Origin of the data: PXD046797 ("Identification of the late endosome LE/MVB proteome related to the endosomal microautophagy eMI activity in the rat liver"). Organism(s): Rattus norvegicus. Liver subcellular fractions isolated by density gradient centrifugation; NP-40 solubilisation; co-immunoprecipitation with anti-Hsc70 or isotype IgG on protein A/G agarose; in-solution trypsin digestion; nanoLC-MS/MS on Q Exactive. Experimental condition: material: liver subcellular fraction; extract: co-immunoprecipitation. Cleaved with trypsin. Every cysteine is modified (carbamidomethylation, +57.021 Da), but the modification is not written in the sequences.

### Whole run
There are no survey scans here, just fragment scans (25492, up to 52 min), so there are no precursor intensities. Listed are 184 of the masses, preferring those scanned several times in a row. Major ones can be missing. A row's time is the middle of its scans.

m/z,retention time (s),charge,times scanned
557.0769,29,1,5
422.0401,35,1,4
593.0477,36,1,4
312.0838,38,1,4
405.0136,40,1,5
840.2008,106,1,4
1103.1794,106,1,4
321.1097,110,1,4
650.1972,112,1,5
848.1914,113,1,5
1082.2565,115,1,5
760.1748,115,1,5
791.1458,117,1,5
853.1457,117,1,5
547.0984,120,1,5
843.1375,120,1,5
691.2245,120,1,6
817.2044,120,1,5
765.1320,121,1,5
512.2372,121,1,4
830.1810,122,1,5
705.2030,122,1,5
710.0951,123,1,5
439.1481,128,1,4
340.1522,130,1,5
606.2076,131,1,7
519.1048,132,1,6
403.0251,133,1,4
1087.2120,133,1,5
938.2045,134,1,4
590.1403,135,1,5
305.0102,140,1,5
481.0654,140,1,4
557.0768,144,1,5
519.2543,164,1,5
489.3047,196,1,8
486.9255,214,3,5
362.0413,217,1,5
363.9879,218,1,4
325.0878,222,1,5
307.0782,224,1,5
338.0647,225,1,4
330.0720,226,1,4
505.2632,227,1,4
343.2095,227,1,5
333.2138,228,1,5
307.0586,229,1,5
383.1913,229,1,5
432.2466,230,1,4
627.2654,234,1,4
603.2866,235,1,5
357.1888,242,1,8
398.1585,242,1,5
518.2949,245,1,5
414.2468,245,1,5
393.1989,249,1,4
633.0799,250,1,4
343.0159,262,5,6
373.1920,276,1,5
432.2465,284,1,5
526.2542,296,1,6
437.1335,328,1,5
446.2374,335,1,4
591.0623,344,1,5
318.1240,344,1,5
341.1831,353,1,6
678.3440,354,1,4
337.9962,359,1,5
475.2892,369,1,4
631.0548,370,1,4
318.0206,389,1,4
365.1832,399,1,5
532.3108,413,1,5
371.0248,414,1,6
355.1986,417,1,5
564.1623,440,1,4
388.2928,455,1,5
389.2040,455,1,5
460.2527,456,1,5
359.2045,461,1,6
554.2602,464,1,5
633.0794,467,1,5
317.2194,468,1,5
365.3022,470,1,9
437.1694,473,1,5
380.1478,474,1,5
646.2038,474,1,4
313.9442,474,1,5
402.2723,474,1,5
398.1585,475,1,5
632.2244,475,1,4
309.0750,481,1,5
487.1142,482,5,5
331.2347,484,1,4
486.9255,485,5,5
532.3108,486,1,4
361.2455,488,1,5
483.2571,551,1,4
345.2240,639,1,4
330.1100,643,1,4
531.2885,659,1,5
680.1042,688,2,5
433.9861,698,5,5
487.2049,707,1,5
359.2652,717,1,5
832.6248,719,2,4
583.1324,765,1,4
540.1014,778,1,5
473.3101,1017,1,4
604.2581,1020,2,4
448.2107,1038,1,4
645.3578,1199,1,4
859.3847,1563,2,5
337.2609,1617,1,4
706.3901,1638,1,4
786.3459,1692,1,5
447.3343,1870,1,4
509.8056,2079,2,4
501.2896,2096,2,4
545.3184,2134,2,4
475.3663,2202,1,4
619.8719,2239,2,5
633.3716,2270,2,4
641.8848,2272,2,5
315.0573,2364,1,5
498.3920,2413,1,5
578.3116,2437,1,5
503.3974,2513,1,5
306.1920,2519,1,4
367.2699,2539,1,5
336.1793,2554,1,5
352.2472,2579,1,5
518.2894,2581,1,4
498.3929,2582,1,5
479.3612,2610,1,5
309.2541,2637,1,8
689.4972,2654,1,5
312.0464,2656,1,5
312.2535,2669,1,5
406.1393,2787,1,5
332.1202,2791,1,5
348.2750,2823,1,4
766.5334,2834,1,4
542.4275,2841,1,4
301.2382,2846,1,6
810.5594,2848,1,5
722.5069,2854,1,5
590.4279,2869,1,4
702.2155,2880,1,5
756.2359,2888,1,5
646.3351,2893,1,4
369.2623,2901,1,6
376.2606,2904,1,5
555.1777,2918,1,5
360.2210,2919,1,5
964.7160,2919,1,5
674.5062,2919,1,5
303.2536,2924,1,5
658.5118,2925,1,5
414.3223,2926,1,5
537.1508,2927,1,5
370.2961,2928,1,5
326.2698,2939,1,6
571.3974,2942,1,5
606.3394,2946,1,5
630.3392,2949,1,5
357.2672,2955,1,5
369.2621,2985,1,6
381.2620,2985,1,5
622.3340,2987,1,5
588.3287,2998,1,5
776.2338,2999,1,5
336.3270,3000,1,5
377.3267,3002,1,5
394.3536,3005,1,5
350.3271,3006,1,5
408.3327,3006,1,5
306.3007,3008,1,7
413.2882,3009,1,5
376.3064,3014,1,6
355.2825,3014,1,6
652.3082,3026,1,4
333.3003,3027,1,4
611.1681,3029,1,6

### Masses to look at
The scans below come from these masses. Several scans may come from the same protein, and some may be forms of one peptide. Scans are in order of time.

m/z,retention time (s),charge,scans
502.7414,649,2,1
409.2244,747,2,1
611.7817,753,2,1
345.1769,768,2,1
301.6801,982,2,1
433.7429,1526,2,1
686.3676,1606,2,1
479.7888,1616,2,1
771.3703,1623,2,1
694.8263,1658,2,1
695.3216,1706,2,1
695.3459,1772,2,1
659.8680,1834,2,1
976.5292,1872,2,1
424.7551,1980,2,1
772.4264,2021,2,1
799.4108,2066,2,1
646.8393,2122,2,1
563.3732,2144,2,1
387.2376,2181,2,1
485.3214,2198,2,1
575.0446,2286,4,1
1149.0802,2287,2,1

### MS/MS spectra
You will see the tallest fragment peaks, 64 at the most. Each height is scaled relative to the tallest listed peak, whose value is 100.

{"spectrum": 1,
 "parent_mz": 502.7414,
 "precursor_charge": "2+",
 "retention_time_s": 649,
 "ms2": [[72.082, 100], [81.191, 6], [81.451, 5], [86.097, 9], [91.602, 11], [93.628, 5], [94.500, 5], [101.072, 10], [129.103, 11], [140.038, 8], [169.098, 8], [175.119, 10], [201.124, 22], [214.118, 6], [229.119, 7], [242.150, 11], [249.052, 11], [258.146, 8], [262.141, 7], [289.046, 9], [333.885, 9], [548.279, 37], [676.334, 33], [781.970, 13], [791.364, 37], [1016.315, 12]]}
Peptide call: VNDQSQASR - almost certain
Protein: Alanine aminotransferase 1 (Gpt, P25409)
Identified fragments: 72.082 = immonium V, 101.072 = immonium Q, 175.119 = y1, 214.118 = b2, 548.279 = y5, 676.334 = y6, 791.364 = y7

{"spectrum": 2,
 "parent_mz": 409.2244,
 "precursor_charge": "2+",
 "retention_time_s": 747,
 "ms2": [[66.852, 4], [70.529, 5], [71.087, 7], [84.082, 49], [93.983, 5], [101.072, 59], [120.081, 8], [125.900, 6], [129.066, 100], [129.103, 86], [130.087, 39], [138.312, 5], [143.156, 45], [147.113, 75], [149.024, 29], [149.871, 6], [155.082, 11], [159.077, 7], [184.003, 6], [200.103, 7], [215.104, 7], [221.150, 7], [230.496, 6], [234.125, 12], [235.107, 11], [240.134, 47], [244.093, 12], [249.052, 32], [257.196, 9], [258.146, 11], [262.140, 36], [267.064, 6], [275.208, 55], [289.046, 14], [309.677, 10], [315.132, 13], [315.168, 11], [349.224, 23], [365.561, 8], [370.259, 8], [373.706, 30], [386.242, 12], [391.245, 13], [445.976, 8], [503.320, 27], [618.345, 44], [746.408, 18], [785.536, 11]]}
Peptide call: AGADVEKK - almost certain
Protein: Urocanate hydratase (Uroc1, D3ZIC2)
Identified fragments: 84.082 = immonium K-NH3, 101.072 = a2, 129.066 = b2, 129.103 = y1-H2O, 130.087 = y1-NH3, 147.113 = y1, 200.103 = b3, 215.104 = internal-DV, 240.134 = internal-EK-H2O, 244.093 = internal-GAD, 257.196 = y2-H2O, 258.146 = internal-EK, 275.208 = y2, 309.677 = y5 2+, 315.132 = b4, 373.706 = y7 2+, 386.242 = y3-H2O, 503.320 = y4, 618.345 = y5, 746.408 = y7

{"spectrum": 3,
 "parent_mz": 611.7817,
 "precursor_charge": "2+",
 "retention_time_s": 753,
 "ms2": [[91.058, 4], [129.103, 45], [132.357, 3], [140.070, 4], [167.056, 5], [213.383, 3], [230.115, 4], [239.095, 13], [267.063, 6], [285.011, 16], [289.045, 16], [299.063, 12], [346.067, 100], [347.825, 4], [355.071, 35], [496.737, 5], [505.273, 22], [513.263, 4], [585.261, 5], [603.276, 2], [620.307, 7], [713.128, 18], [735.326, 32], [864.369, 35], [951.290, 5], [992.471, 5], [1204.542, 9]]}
Peptide call: ETKEDDTAGTR - almost certain
Protein: Dihydropyrimidinase (Dpys, Q63150)
Identified fragments: 230.115 = internal-TAG, 496.737 = y9 2+, 505.273 = y5, 620.307 = y6, 735.326 = y7, 864.369 = y8, 992.471 = y9

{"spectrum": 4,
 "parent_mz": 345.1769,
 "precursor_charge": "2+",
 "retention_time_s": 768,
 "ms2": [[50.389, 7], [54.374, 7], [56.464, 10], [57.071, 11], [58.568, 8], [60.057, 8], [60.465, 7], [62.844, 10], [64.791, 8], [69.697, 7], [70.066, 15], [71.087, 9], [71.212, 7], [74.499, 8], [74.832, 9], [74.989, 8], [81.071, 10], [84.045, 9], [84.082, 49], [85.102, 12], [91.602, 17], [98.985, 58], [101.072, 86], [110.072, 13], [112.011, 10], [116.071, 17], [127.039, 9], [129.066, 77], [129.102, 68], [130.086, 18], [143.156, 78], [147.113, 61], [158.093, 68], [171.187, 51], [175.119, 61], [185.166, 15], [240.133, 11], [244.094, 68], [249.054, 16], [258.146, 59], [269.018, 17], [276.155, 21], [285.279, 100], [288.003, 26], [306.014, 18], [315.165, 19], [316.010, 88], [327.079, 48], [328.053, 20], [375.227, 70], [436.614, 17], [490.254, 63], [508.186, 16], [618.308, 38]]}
Against scan 2, this peptide measures about 128.10 Da lighter. The peaks in common include that scan's b2 and y1. Moved by the same mass: scan 2's y4 to 375.227 (y3 here), y5 to 490.254 (y4 here), y7 to 618.308 (y6 here).
Peptide call: AGADVEK - almost certain
Protein: Urocanate hydratase (Uroc1, D3ZIC2)
Identified fragments: 84.045 = immonium E-H2O, 84.082 = immonium K-NH3, 101.072 = a2, 129.066 = b2, 129.102 = y1-H2O, 130.086 = y1-NH3, 147.113 = y1, 244.094 = internal-GAD, 258.146 = y2-H2O, 276.155 = y2, 375.227 = y3, 490.254 = y4, 618.308 = y6

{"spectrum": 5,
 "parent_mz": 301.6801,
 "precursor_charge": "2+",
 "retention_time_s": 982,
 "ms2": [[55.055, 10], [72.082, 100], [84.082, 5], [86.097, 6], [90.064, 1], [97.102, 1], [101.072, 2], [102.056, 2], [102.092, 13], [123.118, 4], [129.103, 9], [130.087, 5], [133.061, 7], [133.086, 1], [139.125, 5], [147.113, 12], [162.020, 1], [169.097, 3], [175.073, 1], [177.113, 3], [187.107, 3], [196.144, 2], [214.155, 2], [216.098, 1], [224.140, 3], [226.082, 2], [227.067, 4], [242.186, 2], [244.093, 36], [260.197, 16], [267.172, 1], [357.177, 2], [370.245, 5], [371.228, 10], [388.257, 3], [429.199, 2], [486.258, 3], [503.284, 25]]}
Peptide call: no reliable match

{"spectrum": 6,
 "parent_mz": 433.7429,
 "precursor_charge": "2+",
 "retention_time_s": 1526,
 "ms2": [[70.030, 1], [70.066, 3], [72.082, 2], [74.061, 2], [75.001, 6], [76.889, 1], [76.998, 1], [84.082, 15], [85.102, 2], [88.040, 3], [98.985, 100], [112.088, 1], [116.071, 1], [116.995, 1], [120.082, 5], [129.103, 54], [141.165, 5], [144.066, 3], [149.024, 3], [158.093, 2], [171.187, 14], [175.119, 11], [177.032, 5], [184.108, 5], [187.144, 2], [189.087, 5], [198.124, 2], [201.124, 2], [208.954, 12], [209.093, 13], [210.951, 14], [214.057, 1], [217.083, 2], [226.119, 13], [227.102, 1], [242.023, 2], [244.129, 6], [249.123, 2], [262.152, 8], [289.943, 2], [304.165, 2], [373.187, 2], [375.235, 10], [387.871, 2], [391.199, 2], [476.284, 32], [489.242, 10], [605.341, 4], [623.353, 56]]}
Peptide call: DKFTISR - almost certain
Protein: Ig-like domain-containing protein (A0ABK0M4I6)
Identified fragments: 74.061 = immonium T, 84.082 = immonium K-NH3, 88.040 = a1, 112.088 = immonium R-NH3, 120.082 = immonium F, 158.093 = y1-NH3, 175.119 = y1, 226.119 = b2-H2O, 227.102 = b2-NH3, 244.129 = b2, 262.152 = y2, 373.187 = b3-H2O, 375.235 = y3, 391.199 = b3, 476.284 = y4, 623.353 = y5

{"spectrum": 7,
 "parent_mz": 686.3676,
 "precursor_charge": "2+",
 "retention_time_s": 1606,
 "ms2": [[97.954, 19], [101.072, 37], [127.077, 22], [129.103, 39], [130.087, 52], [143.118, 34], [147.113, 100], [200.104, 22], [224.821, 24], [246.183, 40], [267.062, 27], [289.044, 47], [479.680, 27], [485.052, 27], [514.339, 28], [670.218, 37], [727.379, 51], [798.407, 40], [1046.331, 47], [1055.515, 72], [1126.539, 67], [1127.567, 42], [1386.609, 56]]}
Peptide call: GILRGDDAQEAVK - highly likely
Protein: 2-Hydroxyacid oxidase 1 (Hao1, B0BNF9)
Identified fragments: 101.072 = immonium Q, 129.103 = y1-H2O, 130.087 = y1-NH3, 143.118 = a2, 147.113 = y1, 200.104 = internal-AQ, 246.183 = y2, 727.379 = b7, 798.407 = b8, 1055.515 = b10, 1126.539 = b11

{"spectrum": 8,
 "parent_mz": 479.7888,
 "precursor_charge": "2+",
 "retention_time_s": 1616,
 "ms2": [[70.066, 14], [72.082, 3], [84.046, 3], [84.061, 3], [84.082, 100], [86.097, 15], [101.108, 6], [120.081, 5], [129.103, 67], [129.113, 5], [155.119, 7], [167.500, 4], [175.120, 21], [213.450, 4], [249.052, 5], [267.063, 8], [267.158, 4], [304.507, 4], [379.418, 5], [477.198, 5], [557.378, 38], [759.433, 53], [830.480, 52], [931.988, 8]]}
Peptide call: KASDVLAVR - almost certain
Protein: Pyruvate kinase PKLR (Pklr, P12928)
Identified fragments: 72.082 = immonium V, 84.082 = immonium K-NH3, 86.097 = immonium L/I, 101.108 = a1, 129.113 = immonium R, 175.120 = y1, 557.378 = y5, 759.433 = y7, 830.480 = y8

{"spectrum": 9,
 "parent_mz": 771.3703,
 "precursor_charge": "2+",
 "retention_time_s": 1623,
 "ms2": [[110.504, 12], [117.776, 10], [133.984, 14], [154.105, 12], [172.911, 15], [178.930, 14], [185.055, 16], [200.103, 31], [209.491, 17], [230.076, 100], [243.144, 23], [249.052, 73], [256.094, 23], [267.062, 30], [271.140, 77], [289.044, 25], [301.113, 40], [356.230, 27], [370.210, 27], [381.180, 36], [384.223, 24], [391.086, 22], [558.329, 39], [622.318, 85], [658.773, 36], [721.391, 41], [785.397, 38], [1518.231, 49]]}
Peptide call: DNAQNTLYLQM[+15.9949]SK - highly likely
Protein: Ig-like domain-containing protein (A0ABK0M4I6)
Identified fragments: 230.076 = b2, 301.113 = b3, 381.180 = y3, 622.318 = y5

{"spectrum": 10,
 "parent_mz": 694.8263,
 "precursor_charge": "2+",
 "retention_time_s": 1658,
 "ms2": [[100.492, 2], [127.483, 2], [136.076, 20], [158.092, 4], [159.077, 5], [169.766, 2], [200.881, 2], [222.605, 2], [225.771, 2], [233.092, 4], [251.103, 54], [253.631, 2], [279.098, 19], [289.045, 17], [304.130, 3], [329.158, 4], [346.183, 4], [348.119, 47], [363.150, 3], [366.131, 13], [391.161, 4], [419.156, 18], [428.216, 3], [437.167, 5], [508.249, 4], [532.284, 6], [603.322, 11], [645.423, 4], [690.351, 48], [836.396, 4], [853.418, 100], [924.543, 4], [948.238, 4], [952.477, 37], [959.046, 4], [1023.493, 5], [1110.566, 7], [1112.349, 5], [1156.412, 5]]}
Peptide call: DYSAVYSASVNGR - almost certain
Protein: Ig-like domain-containing protein (A0ABK0LJD4)
Identified fragments: 136.076 = immonium Y, 158.092 = y1-NH3, 159.077 = internal-SA, 251.103 = a2, 279.098 = b2, 329.158 = y3-NH3, 346.183 = y3, 348.119 = b3-H2O, 366.131 = b3, 419.156 = b4-H2O, 437.167 = b4, 532.284 = y5, 603.322 = y6, 690.351 = y7, 836.396 = y8-NH3, 853.418 = y8, 952.477 = y9, 1110.566 = y11

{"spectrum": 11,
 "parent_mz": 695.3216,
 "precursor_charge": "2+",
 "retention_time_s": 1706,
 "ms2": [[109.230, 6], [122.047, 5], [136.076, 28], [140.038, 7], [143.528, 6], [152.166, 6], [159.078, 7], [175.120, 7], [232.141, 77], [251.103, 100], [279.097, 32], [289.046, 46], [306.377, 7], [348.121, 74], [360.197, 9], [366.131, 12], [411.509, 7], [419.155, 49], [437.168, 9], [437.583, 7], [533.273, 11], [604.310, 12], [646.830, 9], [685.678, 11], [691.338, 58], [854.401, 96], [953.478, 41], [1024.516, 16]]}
Compared with scan 10, this peptide measures about 0.99 Da heavier. Shared peaks include scan 10's b2, b3 and b4. Shifted by that mass: that scan's y5 to 533.273, y6 to 604.310, y7 to 691.338, y8 to 854.401, y9 to 953.478.
Peptide call: DYSAVYSASVN[+0.9840]GR - almost certain
Protein: Ig-like domain-containing protein (A0ABK0LJD4)
Identified fragments: 136.076 = immonium Y, 159.078 = internal-SA, 175.120 = y1, 232.141 = y2, 251.103 = a2, 279.097 = b2, 348.121 = b3-H2O, 366.131 = b3, 419.155 = b4-H2O, 437.168 = b4, 533.273 = y5, 604.310 = y6, 691.338 = y7, 854.401 = y8, 953.478 = y9, 1024.516 = y10

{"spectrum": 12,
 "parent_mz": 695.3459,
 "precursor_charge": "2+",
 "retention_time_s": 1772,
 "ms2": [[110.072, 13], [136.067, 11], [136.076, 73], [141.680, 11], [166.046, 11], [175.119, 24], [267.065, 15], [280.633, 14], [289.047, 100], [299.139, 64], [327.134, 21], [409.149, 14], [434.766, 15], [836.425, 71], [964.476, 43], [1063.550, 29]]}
Peptide call: YYVQYNTSPVR - highly likely
Protein: Immunoglobulin heavy constant epsilon (ENSRNOG00000063638, A0A8I5ZMX9)
Identified fragments: 136.076 = immonium Y, 175.119 = y1, 299.139 = a2, 327.134 = b2, 836.425 = y7, 964.476 = y8, 1063.550 = y9

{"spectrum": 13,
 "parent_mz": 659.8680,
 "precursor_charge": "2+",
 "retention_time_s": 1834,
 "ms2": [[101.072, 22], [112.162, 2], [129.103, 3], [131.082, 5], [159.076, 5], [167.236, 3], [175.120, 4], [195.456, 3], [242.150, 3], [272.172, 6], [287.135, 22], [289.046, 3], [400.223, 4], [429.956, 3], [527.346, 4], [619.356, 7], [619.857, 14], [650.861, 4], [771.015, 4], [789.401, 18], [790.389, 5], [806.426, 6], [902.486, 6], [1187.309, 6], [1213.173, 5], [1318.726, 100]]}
Peptide call: SAQLLSQYRPR - almost certain
Protein: Pyruvate kinase PKLR (Pklr, P12928)
Identified fragments: 101.072 = immonium Q, 131.082 = a2, 159.076 = b2, 175.120 = y1, 272.172 = y2, 287.135 = b3, 400.223 = b4, 650.861 = prec-H2O 2+, 789.401 = y6-NH3, 806.426 = y6, 902.486 = y7-NH3, 1318.726 = prec

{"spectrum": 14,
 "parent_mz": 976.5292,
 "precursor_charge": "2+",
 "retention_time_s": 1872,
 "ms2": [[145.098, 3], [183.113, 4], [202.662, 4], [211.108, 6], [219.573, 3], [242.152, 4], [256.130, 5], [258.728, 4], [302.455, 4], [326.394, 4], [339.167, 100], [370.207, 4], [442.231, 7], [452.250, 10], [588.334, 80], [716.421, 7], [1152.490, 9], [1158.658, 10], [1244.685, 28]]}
Peptide call: [-17.0265]-QVQLQQSGAELAKPGTSVK - highly likely
Protein: Ig-like domain-containing protein (A0ABK0LT04)
Identified fragments: 183.113 = a2, 211.108 = b2, 242.152 = internal-QL, 256.130 = internal-PGT, 339.167 = b3, 370.207 = internal-QLQ, 442.231 = internal-PGTSV, 452.250 = b4, 588.334 = y6, 716.421 = y7, 1244.685 = y13

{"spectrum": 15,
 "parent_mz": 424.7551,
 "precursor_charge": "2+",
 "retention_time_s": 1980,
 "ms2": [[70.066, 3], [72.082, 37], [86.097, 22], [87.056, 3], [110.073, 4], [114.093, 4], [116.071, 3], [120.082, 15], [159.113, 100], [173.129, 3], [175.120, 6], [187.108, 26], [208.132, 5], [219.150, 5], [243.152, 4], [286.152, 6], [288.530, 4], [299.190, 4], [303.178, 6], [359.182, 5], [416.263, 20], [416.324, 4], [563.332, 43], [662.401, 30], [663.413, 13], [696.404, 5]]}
Peptide call: SVVFLQR - almost certain
Protein: Kynurenine formamidase (Afmid, M0RC77)
Identified fragments: 72.082 = immonium V, 86.097 = immonium L/I, 120.082 = immonium F, 159.113 = a2, 175.120 = y1, 187.108 = b2, 286.152 = y2-NH3, 303.178 = y2, 416.263 = y3, 563.332 = y4, 662.401 = y5

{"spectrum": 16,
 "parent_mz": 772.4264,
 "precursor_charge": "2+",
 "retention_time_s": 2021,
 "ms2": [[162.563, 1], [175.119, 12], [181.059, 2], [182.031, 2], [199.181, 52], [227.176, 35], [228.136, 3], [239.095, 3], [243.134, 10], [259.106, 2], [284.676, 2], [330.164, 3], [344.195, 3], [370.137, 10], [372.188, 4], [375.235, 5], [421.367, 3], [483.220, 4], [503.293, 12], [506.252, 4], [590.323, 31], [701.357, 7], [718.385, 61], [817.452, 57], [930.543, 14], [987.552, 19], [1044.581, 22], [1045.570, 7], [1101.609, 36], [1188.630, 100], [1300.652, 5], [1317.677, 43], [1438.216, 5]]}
Peptide call: LLESGGGLVQSGASLR - almost certain
Protein: Ig-like domain-containing protein (A0ABK0LJD4)
Identified fragments: 175.119 = y1, 199.181 = a2, 227.176 = b2, 228.136 = internal-VQ, 243.134 = internal-LE, 330.164 = internal-LES, 372.188 = internal-VQSG, 375.235 = y3, 503.293 = y5, 590.323 = y6, 701.357 = y7-NH3, 718.385 = y7, 817.452 = y8, 930.543 = y9, 987.552 = y10, 1044.581 = y11, 1101.609 = y12, 1188.630 = y13, 1300.652 = y14-NH3, 1317.677 = y14

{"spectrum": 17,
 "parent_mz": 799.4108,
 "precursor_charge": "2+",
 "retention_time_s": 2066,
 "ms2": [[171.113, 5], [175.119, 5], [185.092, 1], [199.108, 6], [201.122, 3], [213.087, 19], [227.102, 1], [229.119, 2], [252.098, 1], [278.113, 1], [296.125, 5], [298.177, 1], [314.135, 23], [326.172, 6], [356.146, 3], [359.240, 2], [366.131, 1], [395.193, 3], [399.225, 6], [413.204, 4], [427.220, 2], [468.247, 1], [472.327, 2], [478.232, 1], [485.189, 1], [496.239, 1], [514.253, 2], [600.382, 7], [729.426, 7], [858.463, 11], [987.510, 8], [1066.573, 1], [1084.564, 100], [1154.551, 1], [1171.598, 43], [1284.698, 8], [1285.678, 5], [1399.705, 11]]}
Peptide call: TPDLSPEEEQLALR - almost certain
Protein: Urocanate hydratase (Uroc1, D3ZIC2)
Identified fragments: 171.113 = a2, 175.119 = y1, 185.092 = internal-SP, 199.108 = b2, 201.122 = internal-LS, 213.087 = internal-PD, 227.102 = internal-PE, 229.119 = internal-DL, 296.125 = b3-H2O, 298.177 = internal-LSP, 314.135 = b3, 326.172 = internal-PDL, 356.146 = internal-PEE, 359.240 = y3, 399.225 = a4, 413.204 = internal-PDLS, 427.220 = b4, 472.327 = y4, 485.189 = internal-PEEE, 496.239 = b5-H2O, 514.253 = b5, 600.382 = y5, 729.426 = y6, 858.463 = y7, 987.510 = y8, 1084.564 = y9, 1171.598 = y10, 1399.705 = y12

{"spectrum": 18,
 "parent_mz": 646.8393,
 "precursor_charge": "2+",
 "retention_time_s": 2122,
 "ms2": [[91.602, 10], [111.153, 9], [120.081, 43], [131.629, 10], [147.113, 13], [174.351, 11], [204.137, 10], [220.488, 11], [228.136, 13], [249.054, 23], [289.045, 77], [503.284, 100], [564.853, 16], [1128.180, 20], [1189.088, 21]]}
Peptide call: GAVFTWQPTTGK - highly likely
Protein: Immunoglobulin heavy constant epsilon (ENSRNOG00000063638, A0A8I5ZMX9)
Identified fragments: 120.081 = immonium F, 147.113 = y1, 204.137 = y2, 228.136 = b3, 503.284 = y5

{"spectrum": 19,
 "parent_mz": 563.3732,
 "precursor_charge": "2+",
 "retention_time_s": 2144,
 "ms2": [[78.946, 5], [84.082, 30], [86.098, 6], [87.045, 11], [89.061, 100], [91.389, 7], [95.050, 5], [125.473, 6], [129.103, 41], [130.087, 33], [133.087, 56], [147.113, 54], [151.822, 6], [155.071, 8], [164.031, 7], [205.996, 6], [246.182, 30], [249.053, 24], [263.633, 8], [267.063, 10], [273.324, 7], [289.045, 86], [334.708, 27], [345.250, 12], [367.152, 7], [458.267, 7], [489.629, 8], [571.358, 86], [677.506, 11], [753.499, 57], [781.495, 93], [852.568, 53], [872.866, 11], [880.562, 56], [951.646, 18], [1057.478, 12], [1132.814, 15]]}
Peptide call: RLTSLPIVVK - almost certain
Protein: 2-Hydroxyacid oxidase 1 (Hao1, B0BNF9)
Identified fragments: 84.082 = immonium K-NH3, 86.098 = immonium L/I, 129.103 = y1-H2O, 130.087 = y1-NH3, 147.113 = y1, 246.182 = y2, 334.708 = b6 2+, 345.250 = y3, 571.358 = b5, 753.499 = a7, 781.495 = b7, 852.568 = a8, 880.562 = b8

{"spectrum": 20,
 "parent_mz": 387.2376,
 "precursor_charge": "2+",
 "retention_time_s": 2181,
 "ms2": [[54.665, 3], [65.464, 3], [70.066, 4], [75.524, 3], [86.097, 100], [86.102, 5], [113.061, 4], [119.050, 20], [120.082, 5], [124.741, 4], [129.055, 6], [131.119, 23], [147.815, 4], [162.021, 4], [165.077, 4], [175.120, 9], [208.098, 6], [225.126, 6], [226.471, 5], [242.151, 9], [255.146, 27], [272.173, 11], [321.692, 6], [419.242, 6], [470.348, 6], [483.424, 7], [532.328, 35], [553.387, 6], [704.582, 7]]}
Peptide call: ALGLFPR - highly likely
Protein: Adhesion G protein-coupled receptor E5 (Adgre5, A0ABK0LY89)
Identified fragments: 70.066 = immonium P, 86.097 = immonium L/I, 120.082 = immonium F, 175.120 = y1, 242.151 = b3, 255.146 = y2-NH3, 272.173 = y2, 419.242 = y3, 532.328 = y4

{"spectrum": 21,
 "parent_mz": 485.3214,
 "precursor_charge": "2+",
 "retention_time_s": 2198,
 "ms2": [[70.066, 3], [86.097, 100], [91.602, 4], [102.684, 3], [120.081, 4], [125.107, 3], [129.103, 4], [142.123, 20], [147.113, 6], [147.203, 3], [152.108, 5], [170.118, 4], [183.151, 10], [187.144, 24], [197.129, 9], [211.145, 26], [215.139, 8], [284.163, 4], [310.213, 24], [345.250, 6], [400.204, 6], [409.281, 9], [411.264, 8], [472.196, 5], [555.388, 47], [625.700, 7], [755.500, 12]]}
Peptide call: LTSLPIVVK - almost certain
Protein: 2-Hydroxyacid oxidase 1 (Hao1, B0BNF9)
Identified fragments: 70.066 = immonium P, 86.097 = immonium L/I, 129.103 = y1-H2O, 147.113 = y1, 183.151 = internal-LP-CO, 187.144 = a2, 197.129 = b2-H2O, 211.145 = internal-LP, 215.139 = b2, 284.163 = b3-H2O, 310.213 = internal-PIV, 345.250 = y3, 409.281 = internal-PIVV, 411.264 = internal-SLPI, 555.388 = y5, 755.500 = y7

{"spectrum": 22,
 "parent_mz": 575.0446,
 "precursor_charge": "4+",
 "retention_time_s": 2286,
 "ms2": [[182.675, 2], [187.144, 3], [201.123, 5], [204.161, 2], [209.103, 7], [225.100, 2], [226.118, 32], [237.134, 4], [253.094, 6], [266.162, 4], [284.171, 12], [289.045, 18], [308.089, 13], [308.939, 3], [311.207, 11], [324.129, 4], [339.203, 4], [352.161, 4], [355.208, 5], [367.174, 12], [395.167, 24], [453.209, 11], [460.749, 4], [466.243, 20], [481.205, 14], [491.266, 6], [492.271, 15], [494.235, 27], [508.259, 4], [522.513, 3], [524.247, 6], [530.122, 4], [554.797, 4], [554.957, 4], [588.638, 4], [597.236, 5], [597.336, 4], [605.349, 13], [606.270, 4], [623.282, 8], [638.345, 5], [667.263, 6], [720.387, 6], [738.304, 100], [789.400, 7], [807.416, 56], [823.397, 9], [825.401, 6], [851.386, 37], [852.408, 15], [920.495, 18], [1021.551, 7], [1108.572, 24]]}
Peptide call: AADHVEDLPGALSTLSDLHAHK - almost certain
Protein: Hemoglobin subunit alpha-1/2 (Hba1, P01946) (or a close relative)
Identified fragments: 201.123 = internal-LS, 209.103 = internal-HA, 225.100 = internal-DH-CO, 226.118 = internal-PGA, 237.134 = internal-HV, 253.094 = internal-DH, 266.162 = y2-H2O, 284.171 = y2, 324.129 = internal-ADH, 339.203 = internal-LPGA, 352.161 = internal-DHV, 355.208 = y3, 367.174 = a4, 395.167 = b4, 453.209 = internal-SDLH, 460.749 = y8 2+, 466.243 = a5, 481.205 = internal-DHVE, 492.271 = y4, 494.235 = b5, 554.797 = y10 2+, 605.349 = y5, 623.282 = b6, 638.345 = y12-NH3 2+, 720.387 = y6, 738.304 = b7, 789.400 = b16 2+, 807.416 = y7, 823.397 = a8, 851.386 = b8, 920.495 = y8, 1021.551 = y9, 1108.572 = y10

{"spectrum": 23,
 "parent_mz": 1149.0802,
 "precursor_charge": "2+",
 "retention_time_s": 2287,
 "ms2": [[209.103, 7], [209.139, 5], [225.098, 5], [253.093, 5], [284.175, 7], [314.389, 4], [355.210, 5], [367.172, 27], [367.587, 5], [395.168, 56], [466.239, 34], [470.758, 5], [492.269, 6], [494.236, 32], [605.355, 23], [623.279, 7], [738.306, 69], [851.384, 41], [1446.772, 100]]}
The same neutral mass as scan 22, at another charge and at about the same time. Recurring here: scan 22's b5, b6, b7, b8, y2, y3, y4 and y5.
Peptide call: AADHVEDLPGALSTLSDLHAHK - highly likely
Protein: Hemoglobin subunit alpha-1/2 (Hba1, P01946) (or a close relative)
Identified fragments: 209.103 = internal-HA, 225.098 = internal-DH-CO, 253.093 = internal-DH, 284.175 = y2, 355.210 = y3, 367.172 = a4, 395.168 = b4, 466.239 = a5, 492.269 = y4, 494.236 = b5, 605.355 = y5, 623.279 = b6, 738.306 = b7, 851.384 = b8, 1446.772 = y14

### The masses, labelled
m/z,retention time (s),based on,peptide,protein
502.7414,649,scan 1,VNDQSQASR,Gpt
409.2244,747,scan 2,AGADVEKK,Uroc1
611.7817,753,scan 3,ETKEDDTAGTR,Dpys
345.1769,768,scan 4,AGADVEK,Uroc1
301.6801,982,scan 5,unassigned,-
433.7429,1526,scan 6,DKFTISR,Ig-like domain-containing protein (A0ABK0M4I6)
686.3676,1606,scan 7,GILRGDDAQEAVK,Hao1
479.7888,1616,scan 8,KASDVLAVR,Pklr
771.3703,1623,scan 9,DNAQNTLYLQM[+15.9949]SK,Ig-like domain-containing protein (A0ABK0M4I6)
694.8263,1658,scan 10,DYSAVYSASVNGR,Ig-like domain-containing protein (A0ABK0LJD4)
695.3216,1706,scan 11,DYSAVYSASVN[+0.9840]GR,Ig-like domain-containing protein (A0ABK0LJD4)
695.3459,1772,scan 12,YYVQYNTSPVR,Immunoglobulin heavy constant epsilon (A0A8I5ZMX9)
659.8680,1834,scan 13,SAQLLSQYRPR,Pklr
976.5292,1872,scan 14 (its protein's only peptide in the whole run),[-17.0265]-QVQLQQSGAELAKPGTSVK,Ig-like domain-containing protein (A0ABK0LT04) (rests on one peptide)
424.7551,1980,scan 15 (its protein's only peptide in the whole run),SVVFLQR,Afmid (rests on one peptide)
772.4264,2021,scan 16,LLESGGGLVQSGASLR,Ig-like domain-containing protein (A0ABK0LJD4)
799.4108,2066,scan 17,TPDLSPEEEQLALR,Uroc1
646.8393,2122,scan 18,GAVFTWQPTTGK,Immunoglobulin heavy constant epsilon (A0A8I5ZMX9)
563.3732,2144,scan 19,RLTSLPIVVK,Hao1
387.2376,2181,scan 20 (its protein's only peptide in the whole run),ALGLFPR,Adgre5 (rests on one peptide)
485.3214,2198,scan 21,LTSLPIVVK,Hao1
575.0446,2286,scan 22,AADHVEDLPGALSTLSDLHAHK,Hba1 (or a close relative)
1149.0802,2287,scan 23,AADHVEDLPGALSTLSDLHAHK,Hba1 (or a close relative)

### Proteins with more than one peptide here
- Scans 2, 4 and 17: 3 peptides of Urocanate hydratase (Uroc1, D3ZIC2). These scans cover residues 33-46 and 414-421 of its 676 residues.
- Scans 6 and 9: 2 peptides of Ig-like domain-containing protein (A0ABK0M4I6). These scans cover residues 66-85 of its 120 residues.
- Scans 7, 19 and 21: 3 peptides of 2-Hydroxyacid oxidase 1 (Hao1, B0BNF9). These scans cover residues 227-249 of its 370 residues.
- Scans 8 and 13: 2 peptides of Pyruvate kinase PKLR (Pklr, P12928). These scans cover residues 290-298 and 480-490 of its 574 residues.
- Scans 10, 11 and 16: 2 peptides of Ig-like domain-containing protein (A0ABK0LJD4). These scans cover residues 4-19 and 57-69 of its 175 residues.
- Scans 12 and 18: 2 peptides of Immunoglobulin heavy constant epsilon (ENSRNOG00000063638, A0A8I5ZMX9). These scans cover residues 89-99 and 148-159 of its 390 residues.